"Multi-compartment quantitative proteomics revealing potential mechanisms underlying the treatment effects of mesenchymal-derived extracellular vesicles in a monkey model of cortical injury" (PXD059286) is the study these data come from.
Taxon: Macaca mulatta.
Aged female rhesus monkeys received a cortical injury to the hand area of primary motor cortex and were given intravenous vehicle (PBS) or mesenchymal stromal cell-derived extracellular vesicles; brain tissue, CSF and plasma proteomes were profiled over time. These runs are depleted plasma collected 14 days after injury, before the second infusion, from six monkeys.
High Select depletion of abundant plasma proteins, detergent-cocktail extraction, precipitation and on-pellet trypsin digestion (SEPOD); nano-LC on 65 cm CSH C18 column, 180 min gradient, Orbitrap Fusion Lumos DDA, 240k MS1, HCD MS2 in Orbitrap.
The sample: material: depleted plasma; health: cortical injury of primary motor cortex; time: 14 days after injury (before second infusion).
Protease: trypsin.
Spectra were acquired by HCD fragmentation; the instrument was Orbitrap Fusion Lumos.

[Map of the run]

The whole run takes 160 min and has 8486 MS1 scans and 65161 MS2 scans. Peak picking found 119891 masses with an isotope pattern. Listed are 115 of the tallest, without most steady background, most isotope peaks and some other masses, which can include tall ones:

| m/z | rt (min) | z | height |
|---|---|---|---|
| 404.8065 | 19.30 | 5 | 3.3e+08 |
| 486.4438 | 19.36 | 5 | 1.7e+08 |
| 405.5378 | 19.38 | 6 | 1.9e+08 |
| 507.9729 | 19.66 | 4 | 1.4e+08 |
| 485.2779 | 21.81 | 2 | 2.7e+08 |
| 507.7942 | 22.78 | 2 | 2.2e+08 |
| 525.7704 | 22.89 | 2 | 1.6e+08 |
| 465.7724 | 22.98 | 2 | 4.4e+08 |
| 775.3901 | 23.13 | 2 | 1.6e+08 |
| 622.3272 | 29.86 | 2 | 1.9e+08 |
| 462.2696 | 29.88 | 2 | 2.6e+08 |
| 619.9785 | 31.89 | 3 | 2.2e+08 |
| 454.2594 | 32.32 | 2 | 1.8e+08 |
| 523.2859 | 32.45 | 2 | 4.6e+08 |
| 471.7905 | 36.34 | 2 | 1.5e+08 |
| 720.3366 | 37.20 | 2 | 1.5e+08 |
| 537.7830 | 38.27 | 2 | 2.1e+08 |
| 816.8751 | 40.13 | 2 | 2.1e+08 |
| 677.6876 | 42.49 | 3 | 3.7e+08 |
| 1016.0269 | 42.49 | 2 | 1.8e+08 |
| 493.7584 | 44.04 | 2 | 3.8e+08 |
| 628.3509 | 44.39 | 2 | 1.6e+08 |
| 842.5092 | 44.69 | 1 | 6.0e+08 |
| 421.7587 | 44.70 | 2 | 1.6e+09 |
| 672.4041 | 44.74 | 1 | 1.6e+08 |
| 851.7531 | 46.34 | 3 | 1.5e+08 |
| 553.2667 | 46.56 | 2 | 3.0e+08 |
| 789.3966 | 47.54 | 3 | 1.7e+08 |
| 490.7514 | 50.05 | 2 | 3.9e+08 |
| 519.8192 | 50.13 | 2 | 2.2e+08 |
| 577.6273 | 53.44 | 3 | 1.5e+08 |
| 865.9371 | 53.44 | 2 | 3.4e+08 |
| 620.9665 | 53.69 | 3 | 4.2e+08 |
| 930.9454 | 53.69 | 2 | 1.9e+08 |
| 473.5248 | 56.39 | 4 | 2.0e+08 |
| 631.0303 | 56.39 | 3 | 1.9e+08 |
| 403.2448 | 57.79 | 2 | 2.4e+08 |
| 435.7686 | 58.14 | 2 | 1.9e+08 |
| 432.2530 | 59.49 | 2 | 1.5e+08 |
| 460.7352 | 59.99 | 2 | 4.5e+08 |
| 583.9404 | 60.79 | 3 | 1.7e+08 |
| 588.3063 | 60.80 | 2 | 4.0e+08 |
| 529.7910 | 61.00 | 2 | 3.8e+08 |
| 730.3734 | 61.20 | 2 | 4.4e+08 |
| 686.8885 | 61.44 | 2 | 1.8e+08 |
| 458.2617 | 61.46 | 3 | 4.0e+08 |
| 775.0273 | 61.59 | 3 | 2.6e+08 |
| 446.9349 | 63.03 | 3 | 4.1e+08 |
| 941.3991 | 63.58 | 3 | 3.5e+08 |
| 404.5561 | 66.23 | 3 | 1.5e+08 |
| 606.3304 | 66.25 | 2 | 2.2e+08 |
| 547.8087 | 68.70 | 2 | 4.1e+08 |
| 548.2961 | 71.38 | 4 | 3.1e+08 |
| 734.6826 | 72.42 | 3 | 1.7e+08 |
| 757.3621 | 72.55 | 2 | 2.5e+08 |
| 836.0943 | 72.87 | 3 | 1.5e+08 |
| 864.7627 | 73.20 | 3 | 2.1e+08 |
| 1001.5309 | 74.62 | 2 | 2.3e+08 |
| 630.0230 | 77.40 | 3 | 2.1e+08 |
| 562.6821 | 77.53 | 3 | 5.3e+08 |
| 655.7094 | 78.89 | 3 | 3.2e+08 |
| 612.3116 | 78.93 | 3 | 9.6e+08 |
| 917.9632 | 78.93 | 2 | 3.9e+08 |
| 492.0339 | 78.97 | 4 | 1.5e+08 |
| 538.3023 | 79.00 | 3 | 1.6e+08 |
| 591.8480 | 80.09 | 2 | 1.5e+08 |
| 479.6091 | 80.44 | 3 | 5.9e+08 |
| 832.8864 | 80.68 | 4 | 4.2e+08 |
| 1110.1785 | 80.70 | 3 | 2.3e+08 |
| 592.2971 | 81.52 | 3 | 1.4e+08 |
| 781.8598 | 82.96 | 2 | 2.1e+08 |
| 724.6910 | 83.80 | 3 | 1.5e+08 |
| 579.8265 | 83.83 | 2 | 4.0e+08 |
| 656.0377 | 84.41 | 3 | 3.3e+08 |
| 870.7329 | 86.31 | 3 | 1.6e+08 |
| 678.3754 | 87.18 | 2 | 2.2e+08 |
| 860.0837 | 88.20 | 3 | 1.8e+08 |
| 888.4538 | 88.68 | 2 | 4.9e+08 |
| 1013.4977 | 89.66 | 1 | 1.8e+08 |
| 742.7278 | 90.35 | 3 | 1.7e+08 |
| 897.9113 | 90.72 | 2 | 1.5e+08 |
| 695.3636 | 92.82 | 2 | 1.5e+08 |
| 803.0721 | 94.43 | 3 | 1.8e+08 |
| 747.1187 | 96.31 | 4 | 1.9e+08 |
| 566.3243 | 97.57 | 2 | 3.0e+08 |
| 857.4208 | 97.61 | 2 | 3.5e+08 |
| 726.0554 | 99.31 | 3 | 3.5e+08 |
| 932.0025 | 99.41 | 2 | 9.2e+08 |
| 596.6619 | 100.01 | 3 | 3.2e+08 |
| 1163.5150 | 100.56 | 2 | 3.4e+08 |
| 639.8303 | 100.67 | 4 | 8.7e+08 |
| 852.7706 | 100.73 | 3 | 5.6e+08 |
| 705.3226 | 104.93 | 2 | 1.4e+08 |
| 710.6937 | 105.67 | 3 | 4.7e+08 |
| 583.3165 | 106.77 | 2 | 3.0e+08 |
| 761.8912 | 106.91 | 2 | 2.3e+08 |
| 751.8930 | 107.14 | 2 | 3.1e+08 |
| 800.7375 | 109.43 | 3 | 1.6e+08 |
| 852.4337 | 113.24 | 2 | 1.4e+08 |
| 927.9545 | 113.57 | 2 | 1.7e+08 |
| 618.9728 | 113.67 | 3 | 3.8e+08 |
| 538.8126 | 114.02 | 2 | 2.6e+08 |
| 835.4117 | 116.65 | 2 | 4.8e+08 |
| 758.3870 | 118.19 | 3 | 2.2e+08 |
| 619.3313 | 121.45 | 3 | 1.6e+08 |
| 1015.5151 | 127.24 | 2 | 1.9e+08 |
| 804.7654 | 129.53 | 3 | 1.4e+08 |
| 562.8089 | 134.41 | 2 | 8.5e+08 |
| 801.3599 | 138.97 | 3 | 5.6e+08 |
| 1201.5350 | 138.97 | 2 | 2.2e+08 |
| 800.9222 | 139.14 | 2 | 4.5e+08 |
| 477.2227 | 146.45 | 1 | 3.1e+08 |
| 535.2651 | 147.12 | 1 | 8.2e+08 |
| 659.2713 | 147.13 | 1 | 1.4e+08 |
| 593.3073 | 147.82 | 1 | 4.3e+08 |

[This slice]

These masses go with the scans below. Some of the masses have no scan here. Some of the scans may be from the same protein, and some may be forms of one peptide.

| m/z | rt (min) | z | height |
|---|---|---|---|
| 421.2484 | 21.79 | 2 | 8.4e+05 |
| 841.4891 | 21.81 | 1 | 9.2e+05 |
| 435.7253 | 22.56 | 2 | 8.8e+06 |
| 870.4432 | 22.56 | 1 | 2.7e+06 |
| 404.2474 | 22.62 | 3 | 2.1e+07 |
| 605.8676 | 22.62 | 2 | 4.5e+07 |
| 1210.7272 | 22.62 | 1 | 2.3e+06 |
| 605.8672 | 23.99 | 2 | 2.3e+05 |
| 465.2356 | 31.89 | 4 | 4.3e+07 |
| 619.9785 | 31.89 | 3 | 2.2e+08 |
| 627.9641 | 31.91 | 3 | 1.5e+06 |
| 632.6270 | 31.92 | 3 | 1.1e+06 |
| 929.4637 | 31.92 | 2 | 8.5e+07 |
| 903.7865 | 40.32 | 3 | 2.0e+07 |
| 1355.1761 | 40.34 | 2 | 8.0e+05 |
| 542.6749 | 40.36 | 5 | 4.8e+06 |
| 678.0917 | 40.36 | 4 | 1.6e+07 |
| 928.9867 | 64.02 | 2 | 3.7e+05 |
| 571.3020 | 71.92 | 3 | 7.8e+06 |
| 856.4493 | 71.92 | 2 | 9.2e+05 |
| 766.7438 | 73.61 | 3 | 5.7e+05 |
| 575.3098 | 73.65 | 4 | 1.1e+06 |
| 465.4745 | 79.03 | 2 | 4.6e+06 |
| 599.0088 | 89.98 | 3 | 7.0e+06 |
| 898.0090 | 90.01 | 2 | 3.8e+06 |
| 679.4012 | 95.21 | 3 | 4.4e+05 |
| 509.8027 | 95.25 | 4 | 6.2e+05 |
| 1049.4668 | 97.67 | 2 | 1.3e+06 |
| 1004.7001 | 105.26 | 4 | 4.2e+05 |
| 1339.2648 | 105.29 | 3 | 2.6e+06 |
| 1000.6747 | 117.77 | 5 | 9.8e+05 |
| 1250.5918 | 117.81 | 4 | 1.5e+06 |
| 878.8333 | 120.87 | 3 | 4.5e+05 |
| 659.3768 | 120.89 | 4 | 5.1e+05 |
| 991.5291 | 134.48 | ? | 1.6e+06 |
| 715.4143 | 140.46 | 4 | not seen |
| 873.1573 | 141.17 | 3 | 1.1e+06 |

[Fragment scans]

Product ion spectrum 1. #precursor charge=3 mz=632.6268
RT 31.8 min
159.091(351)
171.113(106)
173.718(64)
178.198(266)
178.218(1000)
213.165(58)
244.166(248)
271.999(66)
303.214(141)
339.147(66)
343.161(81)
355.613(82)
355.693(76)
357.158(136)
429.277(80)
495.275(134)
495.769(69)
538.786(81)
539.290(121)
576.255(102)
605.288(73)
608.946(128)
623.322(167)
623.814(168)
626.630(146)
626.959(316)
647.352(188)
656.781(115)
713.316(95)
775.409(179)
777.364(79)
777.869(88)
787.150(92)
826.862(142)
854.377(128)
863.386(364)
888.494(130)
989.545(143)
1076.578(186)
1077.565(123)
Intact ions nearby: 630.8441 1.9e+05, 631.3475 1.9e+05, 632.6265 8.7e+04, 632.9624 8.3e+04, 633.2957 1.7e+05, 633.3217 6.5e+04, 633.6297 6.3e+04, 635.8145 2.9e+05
Match: AVGDKLPEC[+57.0215]EAVC[+57.0215]GKPK + a calcium ion in place of two protons (+37.947 Da) (site open)
Est. probability: 0.40
From: Haptoglobin (HP, H9Z8D4), if the peptide is right
Identified fragments: b2+ 171.113 | y2+ 244.166 | b4+ 343.161 | y4+ 429.277 | y16+++ 608.946 | p-H2O+++ 626.630 | p-NH3+++ 626.959 | y11++ 656.781 | y12++ 713.316 | y13++ 777.364 | y13++ iso1 777.869 | b15++ 826.862 | y15-H2O++ 854.377 | y15++ 863.386

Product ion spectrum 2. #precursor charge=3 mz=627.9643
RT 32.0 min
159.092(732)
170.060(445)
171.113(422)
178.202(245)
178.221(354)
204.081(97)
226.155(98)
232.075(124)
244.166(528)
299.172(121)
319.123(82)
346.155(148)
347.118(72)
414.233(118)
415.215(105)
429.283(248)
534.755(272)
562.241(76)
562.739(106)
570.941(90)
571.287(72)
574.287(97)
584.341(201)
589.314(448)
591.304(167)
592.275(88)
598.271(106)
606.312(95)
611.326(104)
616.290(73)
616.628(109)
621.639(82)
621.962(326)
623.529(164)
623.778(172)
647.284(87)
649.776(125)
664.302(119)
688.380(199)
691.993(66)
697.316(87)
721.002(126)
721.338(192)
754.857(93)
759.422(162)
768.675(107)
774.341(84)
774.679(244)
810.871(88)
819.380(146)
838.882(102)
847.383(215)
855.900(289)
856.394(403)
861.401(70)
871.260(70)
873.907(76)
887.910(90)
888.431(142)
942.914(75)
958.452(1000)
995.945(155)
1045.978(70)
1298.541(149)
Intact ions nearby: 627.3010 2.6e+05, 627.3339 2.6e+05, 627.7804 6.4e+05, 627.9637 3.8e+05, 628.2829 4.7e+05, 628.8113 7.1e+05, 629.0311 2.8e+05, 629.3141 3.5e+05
Match: AVGDKLPEC[+57.0215]EAVC[+57.0215]GKPK, carrying an aluminium ion in place of three protons (+23.958 Da) at an undetermined site
Est. probability: 0.40
From: Haptoglobin (HP, H9Z8D4), if the peptide is right
Identified fragments: b2+ 171.113 | y2-H2O+ 226.155 | y2+ 244.166 | int(C[+57.0215]GK) 346.155 | int(GDKL) 414.233 | y4+ 429.283 | b10++ 562.241 | b6+ 584.341 | y5+ 589.314 | p-H2O+++ 621.962 | b12++ 647.284 | y11++ 649.776 | y6+ 688.380 | y12-H2O++ 697.316 | y7+ 759.422 | b15-H2O++ 810.871 | y15-H2O++ 847.383 | y15++ 856.394 | y11+ 1298.541

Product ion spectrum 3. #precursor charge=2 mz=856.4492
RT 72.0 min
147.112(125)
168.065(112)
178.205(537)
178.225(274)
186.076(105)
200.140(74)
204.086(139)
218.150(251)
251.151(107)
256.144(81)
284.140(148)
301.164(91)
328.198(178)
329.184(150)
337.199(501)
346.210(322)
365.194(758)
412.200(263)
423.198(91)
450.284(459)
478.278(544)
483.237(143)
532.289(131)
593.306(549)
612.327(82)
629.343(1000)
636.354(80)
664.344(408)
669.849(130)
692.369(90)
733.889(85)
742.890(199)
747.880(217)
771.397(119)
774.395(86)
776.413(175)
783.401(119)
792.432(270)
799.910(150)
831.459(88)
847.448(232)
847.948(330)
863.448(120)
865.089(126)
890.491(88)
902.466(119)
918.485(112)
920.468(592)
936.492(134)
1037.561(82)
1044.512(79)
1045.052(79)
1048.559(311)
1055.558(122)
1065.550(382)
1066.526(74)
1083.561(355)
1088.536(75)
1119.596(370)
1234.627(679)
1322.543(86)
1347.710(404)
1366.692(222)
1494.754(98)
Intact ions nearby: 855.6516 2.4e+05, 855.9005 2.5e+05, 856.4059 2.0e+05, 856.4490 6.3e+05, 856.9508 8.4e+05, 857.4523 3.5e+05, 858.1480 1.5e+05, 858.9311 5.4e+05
Match: LGGHLDAKGSFPWQAK
Est. probability: 0.99
From: Haptoglobin (HP, H9Z8D4)
Identified fragments: y1+ 147.112 | a3+ 200.140 | y2+ 218.150 | int(HL) 251.151 | int(PW-CO) 256.144 | int(PW) 284.140 | y3-H2O+ 328.198 | y3-NH3+ 329.184 | a4+ 337.199 | y3+ 346.210 | b4+ 365.194 | int(PWQ) 412.200 | int(GHLD) 423.198 | a5+ 450.284 | b5+ 478.278 | int(PWQA) 483.237 | y4+ 532.289 | b6+ 593.306 | y5+ 629.343 | b7+ 664.344 | y13-H2O++ 733.889 | y13++ 742.890 | b14++ 747.880 | y14++ 771.397 | b15-H2O++ 774.395 | y6+ 776.413 | b15++ 783.401 | b8+ 792.432 | y15++ 799.910 | p-H2O++ 847.448 | p-H2O++ iso1 847.948 | y7+ 863.448 | b10-H2O+ 918.485 | y8+ 920.468 | b10+ 936.492 | y9+ 1048.559 | b11-H2O+ 1065.550 | b11-NH3+ 1066.526 | b11+ 1083.561 | y10+ 1119.596 | y11+ 1234.627 | y12+ 1347.710 | b13+ 1366.692 | b14+ 1494.754

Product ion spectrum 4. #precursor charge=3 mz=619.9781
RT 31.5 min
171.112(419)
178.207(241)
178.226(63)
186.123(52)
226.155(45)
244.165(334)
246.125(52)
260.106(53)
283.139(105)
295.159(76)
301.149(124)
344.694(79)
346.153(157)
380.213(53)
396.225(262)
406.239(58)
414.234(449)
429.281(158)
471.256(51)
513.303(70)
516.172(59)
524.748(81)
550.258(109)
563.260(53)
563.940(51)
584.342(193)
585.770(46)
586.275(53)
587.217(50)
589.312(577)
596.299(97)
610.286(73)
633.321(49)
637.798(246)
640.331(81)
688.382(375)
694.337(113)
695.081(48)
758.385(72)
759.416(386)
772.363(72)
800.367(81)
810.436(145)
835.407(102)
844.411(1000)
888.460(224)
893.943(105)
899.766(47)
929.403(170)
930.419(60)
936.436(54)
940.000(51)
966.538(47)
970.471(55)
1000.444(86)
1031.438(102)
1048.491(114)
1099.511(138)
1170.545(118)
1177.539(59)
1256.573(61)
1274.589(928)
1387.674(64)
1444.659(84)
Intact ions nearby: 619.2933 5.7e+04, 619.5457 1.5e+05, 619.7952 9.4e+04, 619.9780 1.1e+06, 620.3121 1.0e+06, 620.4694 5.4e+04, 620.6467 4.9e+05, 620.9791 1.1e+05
Match: AVGDKLPEC[+57.0215]EAVC[+57.0215]GKPK
Est. probability: 0.99
From: Haptoglobin (HP, H9Z8D4)
Identified fragments: b2+ 171.112 | int(GK) 186.123 | y2-H2O+ 226.155 | y2+ 244.165 | int(VC[+57.0215]) 260.106 | y5++ 295.159 | int(GDK) 301.149 | y6++ 344.694 | int(C[+57.0215]GK) 346.153 | y7++ 380.213 | int(GDKL) 414.234 | y4+ 429.281 | b5+ 471.256 | int(PEC[+57.0215]E) 516.172 | y9++ 524.748 | b10++ 550.258 | b6+ 584.342 | b11++ 585.770 | b11++ iso1 586.275 | int(PEC[+57.0215]EA) 587.217 | y5+ 589.312 | y16+++ 596.299 | y11++ 637.798 | y6+ 688.382 | y12++ 694.337 | y13++ 758.385 | y7+ 759.416 | b8+ 810.436 | y15-H2O++ 835.407 | y15++ 844.411 | y8+ 888.460 | y16++ 893.943 | b9+ 970.471 | y9+ 1048.491 | b10+ 1099.511 | b11+ 1170.545 | y10+ 1177.539 | y11-H2O+ 1256.573 | y11+ 1274.589 | y12+ 1387.674

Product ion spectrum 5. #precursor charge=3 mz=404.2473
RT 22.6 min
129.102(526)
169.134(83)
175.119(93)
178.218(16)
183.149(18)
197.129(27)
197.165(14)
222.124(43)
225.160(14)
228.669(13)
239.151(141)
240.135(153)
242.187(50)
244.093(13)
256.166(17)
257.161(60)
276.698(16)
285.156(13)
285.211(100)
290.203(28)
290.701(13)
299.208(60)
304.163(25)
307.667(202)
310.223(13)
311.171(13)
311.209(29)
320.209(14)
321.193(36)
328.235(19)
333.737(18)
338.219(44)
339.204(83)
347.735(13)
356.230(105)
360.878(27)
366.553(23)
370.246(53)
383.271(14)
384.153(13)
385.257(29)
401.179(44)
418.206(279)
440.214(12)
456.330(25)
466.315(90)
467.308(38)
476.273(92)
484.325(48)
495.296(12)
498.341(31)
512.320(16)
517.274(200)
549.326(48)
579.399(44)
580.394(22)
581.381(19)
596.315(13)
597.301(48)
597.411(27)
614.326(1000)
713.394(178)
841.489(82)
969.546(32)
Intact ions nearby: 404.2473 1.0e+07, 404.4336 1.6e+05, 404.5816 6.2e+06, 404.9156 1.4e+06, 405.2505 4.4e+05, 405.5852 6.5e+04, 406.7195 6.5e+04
Match: LKQKVPVNER
Est. probability: 0.99
From: Haptoglobin (HP, H9Z8D4)
Identified fragments: int(VP-CO) 169.134 | y1+ 175.119 | int(VP) 197.129 | b2-NH3+ 225.160 | b2+ 242.187 | int(NE) 244.093 | int(KQ) 257.161 | b5-H2O++ 290.203 | b5++ 299.208 | y2+ 304.163 | y5++ 307.667 | int(PVN) 311.171 | b6++ 347.735 | int(QKV) 356.230 | y9+++ 366.553 | b3+ 370.246 | int(KQK) 385.257 | y3-NH3+ 401.179 | y3+ 418.206 | int(PVNE) 440.214 | y8-H2O++ 476.273 | int(KQKV) 484.325 | b4+ 498.341 | y4+ 517.274 | y9++ 549.326 | b5-H2O+ 579.399 | y5-H2O+ 596.315 | y5-NH3+ 597.301 | b5+ 597.411 | y5+ 614.326 | y6+ 713.394 | y7+ 841.489 | y8+ 969.546

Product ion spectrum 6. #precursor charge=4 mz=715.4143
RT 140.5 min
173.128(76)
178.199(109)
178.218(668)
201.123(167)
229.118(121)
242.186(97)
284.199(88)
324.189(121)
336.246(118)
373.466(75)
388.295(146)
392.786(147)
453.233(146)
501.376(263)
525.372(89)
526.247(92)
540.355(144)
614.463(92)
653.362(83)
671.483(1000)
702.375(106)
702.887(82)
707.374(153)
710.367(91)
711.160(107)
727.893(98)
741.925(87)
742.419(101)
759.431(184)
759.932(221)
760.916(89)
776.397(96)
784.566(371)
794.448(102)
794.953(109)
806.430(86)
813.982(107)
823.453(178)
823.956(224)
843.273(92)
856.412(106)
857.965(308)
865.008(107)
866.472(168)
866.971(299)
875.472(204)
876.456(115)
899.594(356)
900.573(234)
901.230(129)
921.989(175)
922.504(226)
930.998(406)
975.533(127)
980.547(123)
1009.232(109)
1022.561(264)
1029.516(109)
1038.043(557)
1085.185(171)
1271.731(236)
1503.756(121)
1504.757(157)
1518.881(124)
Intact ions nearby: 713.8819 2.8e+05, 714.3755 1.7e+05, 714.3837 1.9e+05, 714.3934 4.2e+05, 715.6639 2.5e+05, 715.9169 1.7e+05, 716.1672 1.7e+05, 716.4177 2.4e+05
Match: [-17.0265]-QLVEIEKVVLHPNYSQVDIGLIKLK
Est. probability: 0.99
From: Haptoglobin (HP, H9Z8D4)
Identified fragments: int(VE-CO) 201.123 | int(VE) 229.118 | y2-H2O+ 242.186 | int(IGL) 284.199 | b3+ 324.189 | y6++ 336.246 | y3+ 388.295 | y7++ 392.786 | b4+ 453.233 | y4+ 501.376 | y5+ 614.463 | y6+ 671.483 | p-NH3++++ 711.160 | b13++ 741.925 | y7+ 784.566 | y14++ 794.448 | y14++ iso1 794.953 | b7-NH3+ 806.430 | b7+ 823.453 | b15-H2O++ 857.965 | b15++ 866.971 | y8+ 899.594 | b16-H2O++ 921.989 | b16++ 930.998 | b17++ 980.547 | b18-NH3++ 1029.516 | b18++ 1038.043 | b11+ 1271.731

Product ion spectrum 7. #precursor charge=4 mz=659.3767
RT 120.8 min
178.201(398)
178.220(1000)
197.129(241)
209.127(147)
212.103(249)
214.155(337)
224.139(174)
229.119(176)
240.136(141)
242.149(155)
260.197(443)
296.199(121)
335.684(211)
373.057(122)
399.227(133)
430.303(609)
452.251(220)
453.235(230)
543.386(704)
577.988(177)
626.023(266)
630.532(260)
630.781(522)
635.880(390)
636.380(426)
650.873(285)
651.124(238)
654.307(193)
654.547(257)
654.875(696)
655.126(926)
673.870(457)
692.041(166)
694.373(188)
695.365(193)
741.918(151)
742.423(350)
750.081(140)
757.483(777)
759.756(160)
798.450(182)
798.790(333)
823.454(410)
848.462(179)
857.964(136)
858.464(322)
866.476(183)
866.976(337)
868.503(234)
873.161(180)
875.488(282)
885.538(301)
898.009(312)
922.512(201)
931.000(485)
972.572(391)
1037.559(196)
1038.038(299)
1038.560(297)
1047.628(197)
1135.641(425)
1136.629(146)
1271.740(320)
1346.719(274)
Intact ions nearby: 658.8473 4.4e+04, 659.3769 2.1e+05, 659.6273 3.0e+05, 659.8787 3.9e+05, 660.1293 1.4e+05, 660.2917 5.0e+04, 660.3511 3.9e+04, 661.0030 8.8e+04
Match: QLVEIEKVVLHPNYSQVDIGLIK
Est. probability: 0.99
From: Haptoglobin (HP, H9Z8D4)
Identified fragments: int(PN) 212.103 | a2+ 214.155 | b2-H2O+ 224.139 | int(VE) 229.119 | b2+ 242.149 | y2+ 260.197 | int(DIGL) 399.227 | y4+ 430.303 | b4-H2O+ 452.251 | b4-NH3+ 453.235 | y5+ 543.386 | b11-H2O++ 635.880 | b11-NH3++ 636.380 | p-H2O++++ 654.875 | p-NH3++++ 655.126 | y12++ 673.870 | b6-H2O+ 694.373 | b6-NH3+ 695.365 | b13-NH3++ 741.918 | y7+ 757.483 | y21+++ 798.450 | y21+++ iso1 798.790 | b7-NH3+ 823.454 | y15++ 848.462 | b15-H2O++ 866.476 | b15-NH3++ 866.976 | y8-NH3+ 868.503 | b15++ 875.488 | y8+ 885.538 | y16++ 898.009 | b8-NH3+ 922.512 | b16-NH3++ 931.000 | y9+ 972.572 | b18-H2O++ 1037.559 | b18-NH3++ 1038.038 | y10+ 1135.641 | b11-NH3+ 1271.740 | y12+ 1346.719

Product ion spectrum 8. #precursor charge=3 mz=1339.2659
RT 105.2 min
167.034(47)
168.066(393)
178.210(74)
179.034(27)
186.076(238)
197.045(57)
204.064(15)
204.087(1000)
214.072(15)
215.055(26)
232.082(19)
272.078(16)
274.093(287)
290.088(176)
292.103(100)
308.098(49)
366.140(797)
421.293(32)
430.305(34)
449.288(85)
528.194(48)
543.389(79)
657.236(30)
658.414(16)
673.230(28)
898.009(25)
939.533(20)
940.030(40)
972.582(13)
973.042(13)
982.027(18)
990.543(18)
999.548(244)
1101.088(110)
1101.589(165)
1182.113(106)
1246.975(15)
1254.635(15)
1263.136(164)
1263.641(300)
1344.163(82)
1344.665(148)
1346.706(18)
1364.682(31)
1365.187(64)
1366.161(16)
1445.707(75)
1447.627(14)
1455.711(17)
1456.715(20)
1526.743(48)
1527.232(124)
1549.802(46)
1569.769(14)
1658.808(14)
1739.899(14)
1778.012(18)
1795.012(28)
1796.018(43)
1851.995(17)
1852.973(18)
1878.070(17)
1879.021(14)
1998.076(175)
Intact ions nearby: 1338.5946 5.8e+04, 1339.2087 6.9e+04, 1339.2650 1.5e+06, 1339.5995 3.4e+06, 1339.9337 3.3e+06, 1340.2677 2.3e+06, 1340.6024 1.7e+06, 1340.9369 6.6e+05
Match: VVLHPN[+2220.7674]YSQVDIGLIK
Est. probability: 0.90
From: Haptoglobin (HP, H9Z8D4)
Identified fragments: HexNAc-2H2O oxonium 168.066 | HexNAc-H2O oxonium 186.076 | HexNAc oxonium 204.087 | NeuAc-H2O oxonium 274.093 | NeuGc-H2O oxonium 290.088 | NeuAc oxonium 292.103 | NeuGc oxonium 308.098 | HexHexNAc oxonium 366.140 | a4+ 421.293 | y4+ 430.305 | b4+ 449.288 | Hex2HexNAc oxonium 528.194 | y5+ 543.389 | HexHexNAcNeuAc oxonium 657.236 | y6+ 658.414 | Y0++ 898.009 | y9+ 972.582 | Y1++ 999.548 | Y2++ 1101.088 | Y2++ iso1 1101.589 | Y3++ 1182.113 | Y4++ 1263.136 | Y4++ iso1 1263.641 | Y5++ 1344.163 | Y5++ iso1 1344.665 | Y0+ 1795.012 | Y0+ iso1 1796.018 | Y1+ 1998.076

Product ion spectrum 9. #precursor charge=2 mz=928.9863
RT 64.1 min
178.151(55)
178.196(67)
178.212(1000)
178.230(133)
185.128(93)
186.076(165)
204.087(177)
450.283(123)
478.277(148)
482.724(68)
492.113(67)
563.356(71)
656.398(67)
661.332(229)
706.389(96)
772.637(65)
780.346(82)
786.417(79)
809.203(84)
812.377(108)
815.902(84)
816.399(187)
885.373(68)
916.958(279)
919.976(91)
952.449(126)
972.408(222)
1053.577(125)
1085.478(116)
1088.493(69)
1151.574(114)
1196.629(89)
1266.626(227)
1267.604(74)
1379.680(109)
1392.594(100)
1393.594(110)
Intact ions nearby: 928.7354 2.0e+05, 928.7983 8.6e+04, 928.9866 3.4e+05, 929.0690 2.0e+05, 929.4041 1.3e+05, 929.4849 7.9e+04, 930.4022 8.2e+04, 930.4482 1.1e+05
Match: ILGGHLDAKGSFPW[+31.9898]QAK
Est. probability: 0.35
From: Haptoglobin (HP, H9Z8D4), if the peptide is right
Identified fragments: a5+ 450.283 | b5+ 478.277 | y5+ 661.332 | b7+ 706.389 | y15++ 815.902 | p-H2O++ 919.976 | y8+ 952.449 | y10+ 1151.574 | b12+ 1196.629 | y11+ 1266.626 | y12+ 1379.680

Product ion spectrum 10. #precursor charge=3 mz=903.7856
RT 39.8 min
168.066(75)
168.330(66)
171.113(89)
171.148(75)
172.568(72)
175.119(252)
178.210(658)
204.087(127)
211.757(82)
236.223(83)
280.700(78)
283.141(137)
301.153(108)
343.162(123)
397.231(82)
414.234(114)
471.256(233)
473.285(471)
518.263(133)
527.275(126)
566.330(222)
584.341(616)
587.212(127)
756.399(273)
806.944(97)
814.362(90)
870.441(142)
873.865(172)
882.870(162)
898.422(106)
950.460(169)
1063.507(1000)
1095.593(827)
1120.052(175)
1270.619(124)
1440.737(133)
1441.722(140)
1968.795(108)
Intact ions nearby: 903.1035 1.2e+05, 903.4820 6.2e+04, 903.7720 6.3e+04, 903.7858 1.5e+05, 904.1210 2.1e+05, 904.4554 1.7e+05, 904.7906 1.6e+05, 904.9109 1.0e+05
Against scan 4, the neutral mass is about 851.42 Da heavier. Shared peaks include scan 4's b2+, b5+ and b6+. Shifted by that mass, divided by the ion's charge: that scan's y2+ to 1095.593 (y10+ here), y5+ to 1440.737 (y13+ here), y9++ to 950.460 (y17++ here), y11++ to 1063.507 (y19++ here), y12++ to 1120.052 (y20++ here).
Match: AVGDKLPEC[+57.0215]EAVC[+57.0215]GKPKNPADAVQR
Est. probability: 0.90
From: Haptoglobin (HP, H9Z8D4)
Identified fragments: b2+ 171.113 | y1+ 175.119 | int(NPA) 283.141 | int(GDK) 301.153 | b4+ 343.162 | int(GDKL) 414.234 | b5+ 471.256 | y4+ 473.285 | b6-H2O+ 566.330 | b6+ 584.341 | int(PEC[+57.0215]EA) 587.212 | y7+ 756.399 | y8+ 870.441 | y17++ 950.460 | y19++ 1063.507 | y10+ 1095.593 | y20++ 1120.052 | y13+ 1440.737

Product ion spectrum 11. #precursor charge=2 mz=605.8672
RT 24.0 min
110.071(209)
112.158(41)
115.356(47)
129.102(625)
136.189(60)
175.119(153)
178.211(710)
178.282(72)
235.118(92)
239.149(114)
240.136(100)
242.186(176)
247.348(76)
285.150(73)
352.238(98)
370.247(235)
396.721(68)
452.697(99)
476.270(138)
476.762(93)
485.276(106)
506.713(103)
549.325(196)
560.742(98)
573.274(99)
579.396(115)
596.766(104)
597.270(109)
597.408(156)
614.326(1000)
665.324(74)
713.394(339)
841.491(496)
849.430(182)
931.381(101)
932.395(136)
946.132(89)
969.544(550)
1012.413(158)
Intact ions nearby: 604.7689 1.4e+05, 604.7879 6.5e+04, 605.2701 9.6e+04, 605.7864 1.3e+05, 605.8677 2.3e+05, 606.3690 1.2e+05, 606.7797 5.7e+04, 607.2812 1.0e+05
The same neutral mass as scan 5, at another charge. Recurring here: that scan's b3+, b5+, y1+, y5+, y6+, y7+, y8+ and y9++.
Match: LKQKVPVNER
Est. probability: 0.99
From: Haptoglobin (HP, H9Z8D4)
Identified fragments: y1+ 175.119 | b2+ 242.186 | b3-H2O+ 352.238 | b3+ 370.247 | y8-H2O++ 476.270 | y8-NH3++ 476.762 | y8++ 485.276 | y9++ 549.325 | b5-H2O+ 579.396 | b5+ 597.408 | y5+ 614.326 | y6+ 713.394 | y7+ 841.491 | y8+ 969.544

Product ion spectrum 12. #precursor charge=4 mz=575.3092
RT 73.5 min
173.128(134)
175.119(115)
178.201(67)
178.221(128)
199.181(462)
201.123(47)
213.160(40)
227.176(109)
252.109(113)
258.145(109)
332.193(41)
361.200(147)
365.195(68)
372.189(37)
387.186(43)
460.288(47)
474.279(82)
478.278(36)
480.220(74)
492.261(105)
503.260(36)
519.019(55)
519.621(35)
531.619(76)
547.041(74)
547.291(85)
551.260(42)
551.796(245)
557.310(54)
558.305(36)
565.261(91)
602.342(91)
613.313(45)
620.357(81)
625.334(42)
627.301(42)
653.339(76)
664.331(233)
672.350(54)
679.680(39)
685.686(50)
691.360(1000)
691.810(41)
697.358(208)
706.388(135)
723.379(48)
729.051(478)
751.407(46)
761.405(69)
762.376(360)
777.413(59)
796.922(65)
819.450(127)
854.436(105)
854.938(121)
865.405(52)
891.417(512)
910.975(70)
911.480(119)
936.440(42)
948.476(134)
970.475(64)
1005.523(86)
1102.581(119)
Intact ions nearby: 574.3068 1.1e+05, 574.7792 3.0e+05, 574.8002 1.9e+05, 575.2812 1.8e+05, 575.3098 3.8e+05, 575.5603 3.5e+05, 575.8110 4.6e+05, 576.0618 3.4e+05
Match: ILGGHLDAKGSFPWQAKMVSR
Est. probability: 0.99
From: Haptoglobin (HP, H9Z8D4)
Identified fragments: y1+ 175.119 | a2+ 199.181 | b2+ 227.176 | int(GGH) 252.109 | int(LGGH) 365.195 | int(DAKG) 372.189 | b5+ 478.278 | y4+ 492.261 | y14+++ 531.619 | y20++++ 547.041 | y20++++ iso1 547.291 | y9++ 551.796 | y5-H2O+ 602.342 | y5+ 620.357 | y10++ 625.334 | y17+++ 653.339 | y18+++ 672.350 | y19+++ 691.360 | y12++ 697.358 | b7+ 706.388 | y20+++ 729.051 | y13++ 761.405 | y14++ 796.922 | y7+ 819.450 | y15++ 854.436 | y15++ iso1 854.938 | y16++ 910.975 | y16++ iso1 911.480 | y8+ 1005.523 | y9+ 1102.581

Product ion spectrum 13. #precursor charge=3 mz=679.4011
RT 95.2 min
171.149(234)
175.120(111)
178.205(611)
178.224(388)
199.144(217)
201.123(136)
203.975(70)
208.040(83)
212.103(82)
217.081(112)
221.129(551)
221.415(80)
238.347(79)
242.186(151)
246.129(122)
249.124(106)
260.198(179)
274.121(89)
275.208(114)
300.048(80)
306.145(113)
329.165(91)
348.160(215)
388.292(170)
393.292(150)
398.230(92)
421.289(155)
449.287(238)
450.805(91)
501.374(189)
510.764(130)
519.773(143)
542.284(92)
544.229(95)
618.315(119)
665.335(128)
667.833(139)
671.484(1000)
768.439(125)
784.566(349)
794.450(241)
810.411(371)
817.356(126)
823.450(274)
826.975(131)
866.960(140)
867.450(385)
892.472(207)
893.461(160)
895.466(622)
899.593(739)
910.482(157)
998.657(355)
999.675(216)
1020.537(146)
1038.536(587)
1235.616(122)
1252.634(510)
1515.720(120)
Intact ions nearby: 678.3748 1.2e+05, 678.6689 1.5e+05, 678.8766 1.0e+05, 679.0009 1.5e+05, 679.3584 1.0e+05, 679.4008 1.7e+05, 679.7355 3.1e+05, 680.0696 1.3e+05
Relative to scan 6, the neutral mass is about 822.45 Da lighter. The peaks in common include scan 6's y3+, y4+, y6+, y7+, y8+ and y14++. Moved by the same mass, divided by the ion's charge: that scan's b11+ to 449.287 (b4+ here), b16++ to 519.773 (b9++ here).
Match: VVLHPNYSQVDIGLIKLK
Est. probability: 0.99
From: Haptoglobin (HP, H9Z8D4)
Identified fragments: a2+ 171.149 | b2+ 199.144 | int(PN) 212.103 | y2-H2O+ 242.186 | y2+ 260.198 | y3+ 388.292 | a4+ 421.289 | b4+ 449.287 | y4+ 501.374 | b9-H2O++ 510.764 | b9++ 519.773 | b11-NH3++ 618.315 | y6+ 671.484 | y7+ 784.566 | y14++ 794.450 | b7+ 823.450 | b8-H2O+ 892.472 | b8-NH3+ 893.461 | y8+ 899.593 | b8+ 910.482 | y9+ 998.657 | b9-H2O+ 1020.537 | b9+ 1038.536 | b11-NH3+ 1235.616 | b11+ 1252.634

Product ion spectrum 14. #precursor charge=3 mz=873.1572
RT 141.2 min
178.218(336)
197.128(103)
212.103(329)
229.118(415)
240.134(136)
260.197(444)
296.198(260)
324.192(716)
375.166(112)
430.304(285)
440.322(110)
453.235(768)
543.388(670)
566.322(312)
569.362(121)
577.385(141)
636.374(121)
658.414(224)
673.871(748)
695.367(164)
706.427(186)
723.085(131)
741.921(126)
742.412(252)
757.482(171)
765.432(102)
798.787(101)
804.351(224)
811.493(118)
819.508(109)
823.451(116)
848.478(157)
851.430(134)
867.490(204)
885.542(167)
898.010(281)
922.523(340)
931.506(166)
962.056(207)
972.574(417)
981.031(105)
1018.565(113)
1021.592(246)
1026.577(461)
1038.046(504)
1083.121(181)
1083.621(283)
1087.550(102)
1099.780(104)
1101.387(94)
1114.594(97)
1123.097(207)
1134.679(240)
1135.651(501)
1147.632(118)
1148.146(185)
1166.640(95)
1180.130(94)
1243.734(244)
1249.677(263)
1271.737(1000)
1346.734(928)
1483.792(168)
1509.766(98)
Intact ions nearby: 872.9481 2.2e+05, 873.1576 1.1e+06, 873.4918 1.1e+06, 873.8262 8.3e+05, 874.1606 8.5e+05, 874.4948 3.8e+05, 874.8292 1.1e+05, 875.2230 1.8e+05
Relative to scan 7, the neutral mass is about 17.03 Da lighter. The peaks in common include that scan's y5+, y7+, y8+, y9+, y12+, y12++, y15++ and y16++.
Match: [-17.0265]-QLVEIEKVVLHPNYSQVDIGLIK
Est. probability: 0.99
From: Haptoglobin (HP, H9Z8D4)
Identified fragments: a2+ 197.128 | int(PN) 212.103 | int(VE) 229.118 | y2+ 260.197 | a3+ 296.198 | b3+ 324.192 | int(PNY) 375.166 | y4+ 430.304 | int(KVVL) 440.322 | b4+ 453.235 | y5+ 543.388 | b5+ 566.322 | b11++ 636.374 | y6+ 658.414 | y12++ 673.871 | b6+ 695.367 | b13++ 741.921 | y7+ 757.482 | y20+++ 765.432 | b7+ 823.451 | y15++ 848.478 | p-NH3+++ 867.490 | y8+ 885.542 | y16++ 898.010 | b8+ 922.523 | y17++ 962.056 | y9+ 972.574 | b9+ 1021.592 | y18++ 1026.577 | b18++ 1038.046 | y19++ 1083.121 | y19++ iso1 1083.621 | b20-NH3++ 1114.594 | b20++ 1123.097 | b10+ 1134.679 | y11+ 1249.677 | b11+ 1271.737 | y12+ 1346.734 | y13+ 1483.792

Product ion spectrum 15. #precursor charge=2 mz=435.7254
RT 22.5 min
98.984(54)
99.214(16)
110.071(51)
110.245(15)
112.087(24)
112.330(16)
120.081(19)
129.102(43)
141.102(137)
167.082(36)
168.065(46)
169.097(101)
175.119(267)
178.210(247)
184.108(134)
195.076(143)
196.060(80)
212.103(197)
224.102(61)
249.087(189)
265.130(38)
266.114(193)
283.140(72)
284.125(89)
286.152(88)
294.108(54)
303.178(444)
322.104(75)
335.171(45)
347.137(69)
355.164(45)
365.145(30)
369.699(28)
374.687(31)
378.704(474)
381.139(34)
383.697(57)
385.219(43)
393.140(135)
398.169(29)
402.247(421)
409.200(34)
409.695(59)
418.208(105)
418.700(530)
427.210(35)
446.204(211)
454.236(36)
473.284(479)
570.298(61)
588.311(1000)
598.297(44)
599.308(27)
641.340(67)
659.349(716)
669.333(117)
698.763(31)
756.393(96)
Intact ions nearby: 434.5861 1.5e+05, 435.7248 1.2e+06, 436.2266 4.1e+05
Match: NPADAVQR
Est. probability: 0.99
From: Haptoglobin (HP, H9Z8D4)
Identified fragments: Imm-R-NH3 112.087 | int(PA-CO) 141.102 | int(PA) 169.097 | y1+ 175.119 | a2+ 184.108 | b2-NH3+ 195.076 | b2+ 212.103 | b3-H2O+ 265.130 | b3-NH3+ 266.114 | b3+ 283.140 | int(PAD) 284.125 | y2-NH3+ 286.152 | y2+ 303.178 | int(PADA) 355.164 | y7-H2O++ 369.699 | y7++ 378.704 | b4-NH3+ 381.139 | y3-NH3+ 385.219 | b4+ 398.169 | y3+ 402.247 | p-NH3++ 427.210 | y4+ 473.284 | y5-H2O+ 570.298 | y5+ 588.311 | y6-H2O+ 641.340 | y6+ 659.349

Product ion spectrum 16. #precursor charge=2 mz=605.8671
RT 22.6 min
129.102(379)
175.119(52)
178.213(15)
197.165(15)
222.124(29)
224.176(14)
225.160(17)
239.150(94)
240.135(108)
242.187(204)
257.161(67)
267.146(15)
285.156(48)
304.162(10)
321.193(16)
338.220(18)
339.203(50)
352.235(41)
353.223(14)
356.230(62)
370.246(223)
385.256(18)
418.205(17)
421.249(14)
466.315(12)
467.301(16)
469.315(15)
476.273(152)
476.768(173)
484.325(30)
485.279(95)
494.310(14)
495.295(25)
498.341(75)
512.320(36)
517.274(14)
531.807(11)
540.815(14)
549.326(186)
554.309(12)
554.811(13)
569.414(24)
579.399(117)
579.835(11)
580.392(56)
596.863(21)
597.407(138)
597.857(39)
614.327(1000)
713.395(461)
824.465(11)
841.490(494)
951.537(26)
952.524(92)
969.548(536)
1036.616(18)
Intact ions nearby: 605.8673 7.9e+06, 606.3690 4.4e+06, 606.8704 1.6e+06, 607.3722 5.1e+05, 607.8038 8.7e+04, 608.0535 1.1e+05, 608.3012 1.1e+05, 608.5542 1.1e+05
The same precursor as scan 11. Recurring here: scan 11's b5+, y1+, y5+, y6+, y7+, y8+, y8++ and y9++.
Match: LKQKVPVNER
Est. probability: 0.99
From: Haptoglobin (HP, H9Z8D4)
Identified fragments: y1+ 175.119 | b2-H2O+ 224.176 | b2-NH3+ 225.160 | b2+ 242.187 | int(KQ) 257.161 | y2+ 304.162 | b3-H2O+ 352.235 | int(QKV) 356.230 | b3+ 370.246 | int(KQK) 385.256 | y3+ 418.205 | y7++ 421.249 | y8-H2O++ 476.273 | y8-NH3++ 476.768 | int(KQKV) 484.325 | y8++ 485.279 | b4+ 498.341 | y4+ 517.274 | y9-NH3++ 540.815 | y9++ 549.326 | a5+ 569.414 | b5-H2O+ 579.399 | p-H2O++ 596.863 | b5+ 597.407 | y5+ 614.327 | y6+ 713.395 | y7-NH3+ 824.465 | y7+ 841.490 | y8-H2O+ 951.537 | y8-NH3+ 952.524 | y8+ 969.548 | b9+ 1036.616

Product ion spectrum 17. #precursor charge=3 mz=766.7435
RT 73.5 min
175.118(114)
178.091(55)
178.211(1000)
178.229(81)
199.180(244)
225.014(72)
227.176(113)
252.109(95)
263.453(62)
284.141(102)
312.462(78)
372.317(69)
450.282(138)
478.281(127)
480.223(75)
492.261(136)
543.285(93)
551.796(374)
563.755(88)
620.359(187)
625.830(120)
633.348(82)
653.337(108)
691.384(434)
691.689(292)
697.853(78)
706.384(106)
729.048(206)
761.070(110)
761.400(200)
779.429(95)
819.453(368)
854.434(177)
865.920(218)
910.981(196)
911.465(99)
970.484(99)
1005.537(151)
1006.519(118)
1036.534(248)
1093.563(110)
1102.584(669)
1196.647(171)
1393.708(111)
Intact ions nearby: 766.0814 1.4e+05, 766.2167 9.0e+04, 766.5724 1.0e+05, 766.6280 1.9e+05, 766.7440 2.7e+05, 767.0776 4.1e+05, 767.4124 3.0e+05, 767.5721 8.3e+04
Same neutral mass as scan 12, at another charge and at about the same time. Shared peaks include scan 12's y7+, y8+, y9+, y9++, y13++, y15++, y16++ and y20+++.
Match: ILGGHLDAKGSFPWQAKMVSR
Est. probability: 0.99
From: Haptoglobin (HP, H9Z8D4)
Identified fragments: y1+ 175.118 | a2+ 199.180 | b2+ 227.176 | int(GGH) 252.109 | int(PW) 284.141 | a5+ 450.282 | b5+ 478.281 | y4+ 492.261 | y9-NH3++ 543.285 | y9++ 551.796 | y5+ 620.359 | y6+ 691.384 | b7+ 706.384 | y20+++ 729.048 | p-NH3+++ 761.070 | y13++ 761.400 | y7+ 819.453 | y15++ 854.434 | y16++ 910.981 | y8+ 1005.537 | y19++ 1036.534 | y9+ 1102.584 | b12+ 1196.647 | y12+ 1393.708

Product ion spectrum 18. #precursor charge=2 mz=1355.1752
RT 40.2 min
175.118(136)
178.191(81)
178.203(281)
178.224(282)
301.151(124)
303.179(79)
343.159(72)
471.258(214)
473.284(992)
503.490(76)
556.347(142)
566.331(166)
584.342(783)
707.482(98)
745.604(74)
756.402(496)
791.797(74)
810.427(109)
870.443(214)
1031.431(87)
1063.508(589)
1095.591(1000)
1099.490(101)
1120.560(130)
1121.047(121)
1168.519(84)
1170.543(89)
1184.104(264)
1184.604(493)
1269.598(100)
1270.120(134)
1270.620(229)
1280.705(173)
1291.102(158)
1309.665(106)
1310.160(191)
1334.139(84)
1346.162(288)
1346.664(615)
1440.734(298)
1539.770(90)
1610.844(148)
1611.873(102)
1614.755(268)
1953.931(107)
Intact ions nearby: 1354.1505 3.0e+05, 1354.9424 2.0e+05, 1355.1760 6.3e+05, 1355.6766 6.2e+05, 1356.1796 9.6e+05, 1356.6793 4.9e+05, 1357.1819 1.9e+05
Same neutral mass as scan 10, in a different charge state and at about the same time. The peaks in common include that scan's b6+, y1+, y4+, y7+, y8+, y10+, y13+ and y19++.
Match: AVGDKLPEC[+57.0215]EAVC[+57.0215]GKPKNPADAVQR
Est. probability: 0.99
From: Haptoglobin (HP, H9Z8D4)
Identified fragments: y1+ 175.118 | int(GDK) 301.151 | y2+ 303.179 | b4+ 343.159 | b5+ 471.258 | y4+ 473.284 | a6+ 556.347 | b6-H2O+ 566.331 | b6+ 584.342 | y7+ 756.402 | b8+ 810.427 | y8+ 870.443 | y19++ 1063.508 | y10+ 1095.591 | b10+ 1099.490 | b11+ 1170.543 | y21++ 1184.104 | y21++ iso1 1184.604 | b12+ 1269.598 | y23++ 1270.120 | y23++ iso1 1270.620 | y12+ 1280.705 | p-H2O++ 1346.162 | p-NH3++ 1346.664 | y13+ 1440.734 | y15+ 1610.844 | b15+ 1614.755 | b18+ 1953.931

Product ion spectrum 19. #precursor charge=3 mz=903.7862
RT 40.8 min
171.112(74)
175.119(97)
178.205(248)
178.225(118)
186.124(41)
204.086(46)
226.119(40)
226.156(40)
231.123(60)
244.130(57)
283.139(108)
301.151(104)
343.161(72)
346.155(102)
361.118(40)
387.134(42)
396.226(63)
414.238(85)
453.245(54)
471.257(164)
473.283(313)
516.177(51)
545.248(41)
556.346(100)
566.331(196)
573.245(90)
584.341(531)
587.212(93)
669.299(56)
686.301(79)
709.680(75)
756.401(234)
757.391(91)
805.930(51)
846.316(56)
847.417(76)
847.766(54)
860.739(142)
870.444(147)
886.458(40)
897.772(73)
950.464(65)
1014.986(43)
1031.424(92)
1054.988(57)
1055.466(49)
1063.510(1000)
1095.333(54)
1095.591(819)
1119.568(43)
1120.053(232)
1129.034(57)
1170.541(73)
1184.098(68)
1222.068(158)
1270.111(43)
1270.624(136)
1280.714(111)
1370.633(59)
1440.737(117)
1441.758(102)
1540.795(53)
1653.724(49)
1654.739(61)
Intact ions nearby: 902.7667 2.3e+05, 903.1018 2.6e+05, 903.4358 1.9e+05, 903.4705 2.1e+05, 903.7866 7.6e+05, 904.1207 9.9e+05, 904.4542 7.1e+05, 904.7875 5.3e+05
Same neutral mass as scan 18, at another charge. Shared peaks include that scan's y4+, y7+, y8+, y10+, y12+, y13+, y19++ and y21++.
Match: AVGDKLPEC[+57.0215]EAVC[+57.0215]GKPKNPADAVQR
Est. probability: 0.99
From: Haptoglobin (HP, H9Z8D4)
Identified fragments: b2+ 171.112 | y1+ 175.119 | int(GK) 186.124 | int(KP) 226.156 | int(DK) 244.130 | int(NPA) 283.139 | int(GDK) 301.151 | b4+ 343.161 | int(C[+57.0215]GK) 346.155 | int(C[+57.0215]EA) 361.118 | int(PEC[+57.0215]) 387.134 | int(GDKL) 414.238 | b5-H2O+ 453.245 | b5+ 471.257 | y4+ 473.283 | int(PEC[+57.0215]E) 516.177 | a6+ 556.346 | b6-H2O+ 566.331 | b6+ 584.341 | int(PEC[+57.0215]EA) 587.212 | y7+ 756.401 | y15++ 805.930 | y8+ 870.444 | y17++ 950.464 | y18++ 1014.986 | y19-NH3++ 1054.988 | y19++ 1063.510 | y10+ 1095.591 | y20++ 1120.053 | b11+ 1170.541 | y21++ 1184.098 | y12+ 1280.714 | y13+ 1440.737

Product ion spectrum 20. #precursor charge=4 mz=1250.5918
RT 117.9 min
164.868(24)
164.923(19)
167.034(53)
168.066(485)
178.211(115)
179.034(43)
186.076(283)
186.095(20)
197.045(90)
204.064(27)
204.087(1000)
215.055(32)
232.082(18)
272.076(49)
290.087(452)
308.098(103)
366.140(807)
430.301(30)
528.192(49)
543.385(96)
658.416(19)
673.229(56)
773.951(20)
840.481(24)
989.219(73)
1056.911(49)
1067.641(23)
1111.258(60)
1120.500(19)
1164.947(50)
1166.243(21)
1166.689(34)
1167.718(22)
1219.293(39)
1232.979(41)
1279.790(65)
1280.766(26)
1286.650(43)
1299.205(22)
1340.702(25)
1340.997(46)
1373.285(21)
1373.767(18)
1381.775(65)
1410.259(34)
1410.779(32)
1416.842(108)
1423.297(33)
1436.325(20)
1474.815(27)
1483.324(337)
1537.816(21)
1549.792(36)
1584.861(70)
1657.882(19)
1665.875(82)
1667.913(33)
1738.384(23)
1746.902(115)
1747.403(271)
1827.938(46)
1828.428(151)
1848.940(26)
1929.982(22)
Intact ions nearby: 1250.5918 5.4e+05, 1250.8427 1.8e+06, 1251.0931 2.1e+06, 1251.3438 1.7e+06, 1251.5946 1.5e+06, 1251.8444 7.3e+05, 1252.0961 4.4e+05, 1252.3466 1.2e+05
Match: KQLVEIEKVVLHPN[+2236.7623]YSQVDIGLIK
Est. probability: 0.90
From: Haptoglobin (HP, H9Z8D4)
Identified fragments: HexNAc-2H2O oxonium 168.066 | HexNAc-H2O oxonium 186.076 | HexNAc oxonium 204.087 | NeuGc-H2O oxonium 290.087 | NeuGc oxonium 308.098 | HexHexNAc oxonium 366.140 | y4+ 430.301 | Hex2HexNAc oxonium 528.192 | y5+ 543.385 | y6+ 658.416 | b7+ 840.481 | Y1+++ 989.219 | Y2+++ 1056.911 | b9+ 1067.641 | Y4+++ 1164.947 | b11+ 1279.790 | Y0++ 1381.775 | b12+ 1416.842 | Y1++ 1483.324 | Y2++ 1584.861 | Y3++ 1665.875 | Y4++ 1746.902 | Y4++ iso1 1747.403 | Y5++ 1827.938 | Y5++ iso1 1828.428

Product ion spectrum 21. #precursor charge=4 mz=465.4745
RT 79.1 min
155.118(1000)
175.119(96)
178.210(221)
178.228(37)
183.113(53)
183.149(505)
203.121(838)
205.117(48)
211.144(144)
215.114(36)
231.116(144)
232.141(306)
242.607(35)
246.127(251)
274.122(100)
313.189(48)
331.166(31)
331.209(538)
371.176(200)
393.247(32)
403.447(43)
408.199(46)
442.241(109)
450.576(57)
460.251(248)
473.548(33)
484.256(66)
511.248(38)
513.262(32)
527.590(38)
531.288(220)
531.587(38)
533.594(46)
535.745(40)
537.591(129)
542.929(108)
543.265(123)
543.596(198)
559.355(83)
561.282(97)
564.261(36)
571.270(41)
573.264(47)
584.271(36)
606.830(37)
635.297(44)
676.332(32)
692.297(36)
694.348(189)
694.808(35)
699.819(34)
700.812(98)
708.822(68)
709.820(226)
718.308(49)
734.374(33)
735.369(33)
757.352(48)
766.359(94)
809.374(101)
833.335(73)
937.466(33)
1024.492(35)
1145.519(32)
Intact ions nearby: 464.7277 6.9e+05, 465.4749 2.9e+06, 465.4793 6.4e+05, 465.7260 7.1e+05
Match: no peptide assigned

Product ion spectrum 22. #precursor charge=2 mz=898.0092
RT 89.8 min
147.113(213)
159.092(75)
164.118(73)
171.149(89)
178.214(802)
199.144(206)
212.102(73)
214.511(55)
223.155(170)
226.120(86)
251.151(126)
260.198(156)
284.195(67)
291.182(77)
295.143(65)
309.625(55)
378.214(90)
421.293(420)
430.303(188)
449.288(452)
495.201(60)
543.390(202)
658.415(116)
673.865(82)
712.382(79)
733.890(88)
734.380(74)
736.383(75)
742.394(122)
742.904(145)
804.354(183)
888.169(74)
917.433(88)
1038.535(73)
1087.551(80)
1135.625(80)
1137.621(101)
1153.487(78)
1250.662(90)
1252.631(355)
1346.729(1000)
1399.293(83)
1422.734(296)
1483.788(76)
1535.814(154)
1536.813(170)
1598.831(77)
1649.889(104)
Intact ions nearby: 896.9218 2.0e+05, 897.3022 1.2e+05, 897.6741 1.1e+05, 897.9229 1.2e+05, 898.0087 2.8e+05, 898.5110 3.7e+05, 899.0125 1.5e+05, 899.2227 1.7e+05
Against scan 13, this peptide measures about 241.18 Da lighter. The peaks in common include that scan's b2+, b4+, b9+, b11+ and y2+. Moved by the same mass, divided by the ion's charge: that scan's y3+ to 147.113 (y1+ here), y6+ to 430.303 (y4+ here), y7+ to 543.390 (y5+ here), y8+ to 658.415 (y6+ here), y14++ to 673.865 (y12++ here).
Match: VVLHPNYSQVDIGLIK
Est. probability: 0.99
From: Haptoglobin (HP, H9Z8D4)
Identified fragments: y1+ 147.113 | a2+ 171.149 | b2+ 199.144 | int(PN) 212.102 | int(LH-CO) 223.155 | int(LH) 251.151 | y2+ 260.198 | int(IGL) 284.195 | a4+ 421.293 | y4+ 430.303 | b4+ 449.288 | y5+ 543.390 | y6+ 658.415 | y12++ 673.865 | y13-NH3++ 733.890 | y13++ 742.394 | b9+ 1038.535 | y10+ 1135.625 | b10+ 1137.621 | b11+ 1252.631 | y12+ 1346.729 | b13+ 1422.734 | y13+ 1483.788 | b14+ 1535.814 | b14+ iso1 1536.813

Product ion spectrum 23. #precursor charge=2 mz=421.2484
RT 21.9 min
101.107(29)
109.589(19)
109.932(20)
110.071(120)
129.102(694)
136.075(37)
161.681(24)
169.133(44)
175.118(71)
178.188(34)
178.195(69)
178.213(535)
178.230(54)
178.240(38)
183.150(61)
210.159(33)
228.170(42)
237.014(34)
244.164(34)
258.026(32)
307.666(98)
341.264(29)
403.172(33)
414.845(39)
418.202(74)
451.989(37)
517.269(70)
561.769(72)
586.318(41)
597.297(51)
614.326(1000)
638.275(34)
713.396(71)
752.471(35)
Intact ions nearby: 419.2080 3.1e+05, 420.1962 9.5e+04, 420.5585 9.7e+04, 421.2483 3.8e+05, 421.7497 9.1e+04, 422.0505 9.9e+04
Relative to scan 16, the neutral mass is about 369.24 Da lighter. Recurring here: scan 16's y1+, y3+, y4+, y5+ and y6+. Shifted by that mass: scan 16's b5+ to 228.170 (b2+ here).
Match: KVPVNER
Est. probability: 0.99
From: Haptoglobin (HP, H9Z8D4)
Identified fragments: a1+ 101.107 | y1+ 175.118 | b2-H2O+ 210.159 | b2+ 228.170 | y5++ 307.666 | y3+ 418.202 | y4+ 517.269 | y5-NH3+ 597.297 | y5+ 614.326 | y6+ 713.396

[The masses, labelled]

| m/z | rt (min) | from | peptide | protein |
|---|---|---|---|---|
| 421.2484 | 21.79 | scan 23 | KVPVNER | Haptoglobin (H9Z8D4) |
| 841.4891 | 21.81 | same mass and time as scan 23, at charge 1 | KVPVNER | Haptoglobin (H9Z8D4) |
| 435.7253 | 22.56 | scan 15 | NPADAVQR | Haptoglobin (H9Z8D4) |
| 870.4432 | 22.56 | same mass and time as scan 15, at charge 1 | NPADAVQR | Haptoglobin (H9Z8D4) |
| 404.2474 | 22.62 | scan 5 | LKQKVPVNER | Haptoglobin (H9Z8D4) |
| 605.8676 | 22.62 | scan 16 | LKQKVPVNER | Haptoglobin (H9Z8D4) |
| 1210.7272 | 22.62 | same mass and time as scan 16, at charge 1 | LKQKVPVNER | Haptoglobin (H9Z8D4) |
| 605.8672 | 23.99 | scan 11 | LKQKVPVNER | Haptoglobin (H9Z8D4) |
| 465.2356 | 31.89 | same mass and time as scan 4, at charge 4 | AVGDKLPEC[+57.0215]EAVC[+57.0215]GKPK | Haptoglobin (H9Z8D4) |
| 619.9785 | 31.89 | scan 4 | AVGDKLPEC[+57.0215]EAVC[+57.0215]GKPK | Haptoglobin (H9Z8D4) |
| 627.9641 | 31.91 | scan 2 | AVGDKLPEC[+57.0215]EAVC[+57.0215]GKPK plus an aluminium ion in place of three protons (+23.958 Da), site not determined (only a guess) | Haptoglobin (H9Z8D4), if the peptide is right |
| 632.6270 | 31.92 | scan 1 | AVGDKLPEC[+57.0215]EAVC[+57.0215]GKPK + a calcium ion in place of two protons (+37.947 Da) (site open) (only a guess) | Haptoglobin (H9Z8D4), if the peptide is right |
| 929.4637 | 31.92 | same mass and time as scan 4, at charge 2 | AVGDKLPEC[+57.0215]EAVC[+57.0215]GKPK | Haptoglobin (H9Z8D4) |
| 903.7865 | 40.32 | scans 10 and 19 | AVGDKLPEC[+57.0215]EAVC[+57.0215]GKPKNPADAVQR | Haptoglobin (H9Z8D4) |
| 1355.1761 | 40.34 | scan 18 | AVGDKLPEC[+57.0215]EAVC[+57.0215]GKPKNPADAVQR | Haptoglobin (H9Z8D4) |
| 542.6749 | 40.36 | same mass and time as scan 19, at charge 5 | AVGDKLPEC[+57.0215]EAVC[+57.0215]GKPKNPADAVQR | Haptoglobin (H9Z8D4) |
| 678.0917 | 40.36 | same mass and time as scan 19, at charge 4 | AVGDKLPEC[+57.0215]EAVC[+57.0215]GKPKNPADAVQR | Haptoglobin (H9Z8D4) |
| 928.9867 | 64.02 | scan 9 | ILGGHLDAKGSFPW[+31.9898]QAK (only a guess) | Haptoglobin (H9Z8D4), if the peptide is right |
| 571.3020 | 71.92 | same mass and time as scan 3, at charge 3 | LGGHLDAKGSFPWQAK | Haptoglobin (H9Z8D4) |
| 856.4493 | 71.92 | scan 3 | LGGHLDAKGSFPWQAK | Haptoglobin (H9Z8D4) |
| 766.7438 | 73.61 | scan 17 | ILGGHLDAKGSFPWQAKMVSR | Haptoglobin (H9Z8D4) |
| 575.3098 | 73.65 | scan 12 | ILGGHLDAKGSFPWQAKMVSR | Haptoglobin (H9Z8D4) |
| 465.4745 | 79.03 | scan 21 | no label | - |
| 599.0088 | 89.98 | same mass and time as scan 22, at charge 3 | VVLHPNYSQVDIGLIK | Haptoglobin (H9Z8D4) |
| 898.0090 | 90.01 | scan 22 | VVLHPNYSQVDIGLIK | Haptoglobin (H9Z8D4) |
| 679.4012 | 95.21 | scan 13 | VVLHPNYSQVDIGLIKLK | Haptoglobin (H9Z8D4) |
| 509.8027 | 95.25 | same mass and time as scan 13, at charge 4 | VVLHPNYSQVDIGLIKLK | Haptoglobin (H9Z8D4) |
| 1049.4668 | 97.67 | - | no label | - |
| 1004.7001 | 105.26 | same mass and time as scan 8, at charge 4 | VVLHPN[+2220.7674]YSQVDIGLIK | Haptoglobin (H9Z8D4) |
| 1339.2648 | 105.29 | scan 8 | VVLHPN[+2220.7674]YSQVDIGLIK | Haptoglobin (H9Z8D4) |
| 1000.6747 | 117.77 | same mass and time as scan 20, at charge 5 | KQLVEIEKVVLHPN[+2236.7623]YSQVDIGLIK | Haptoglobin (H9Z8D4) |
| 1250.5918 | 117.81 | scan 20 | KQLVEIEKVVLHPN[+2236.7623]YSQVDIGLIK | Haptoglobin (H9Z8D4) |
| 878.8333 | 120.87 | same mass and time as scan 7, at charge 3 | QLVEIEKVVLHPNYSQVDIGLIK | Haptoglobin (H9Z8D4) |
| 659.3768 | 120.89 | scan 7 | QLVEIEKVVLHPNYSQVDIGLIK | Haptoglobin (H9Z8D4) |
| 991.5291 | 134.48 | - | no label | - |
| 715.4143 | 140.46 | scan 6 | [-17.0265]-QLVEIEKVVLHPNYSQVDIGLIKLK | Haptoglobin (H9Z8D4) |
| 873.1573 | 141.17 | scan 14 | [-17.0265]-QLVEIEKVVLHPNYSQVDIGLIK | Haptoglobin (H9Z8D4) |

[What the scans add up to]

- Scans 3, 4, 5, 6, 7, 8, 10, 11, 12, 13, 14, 15, 16, 17, 18, 19, 20, 22 and 23: 12 peptides of Haptoglobin (HP, H9Z8D4). These scans cover residues 78-123 and 169-202 of its 347 residues. Scans 1, 2 and 9 may belong here too.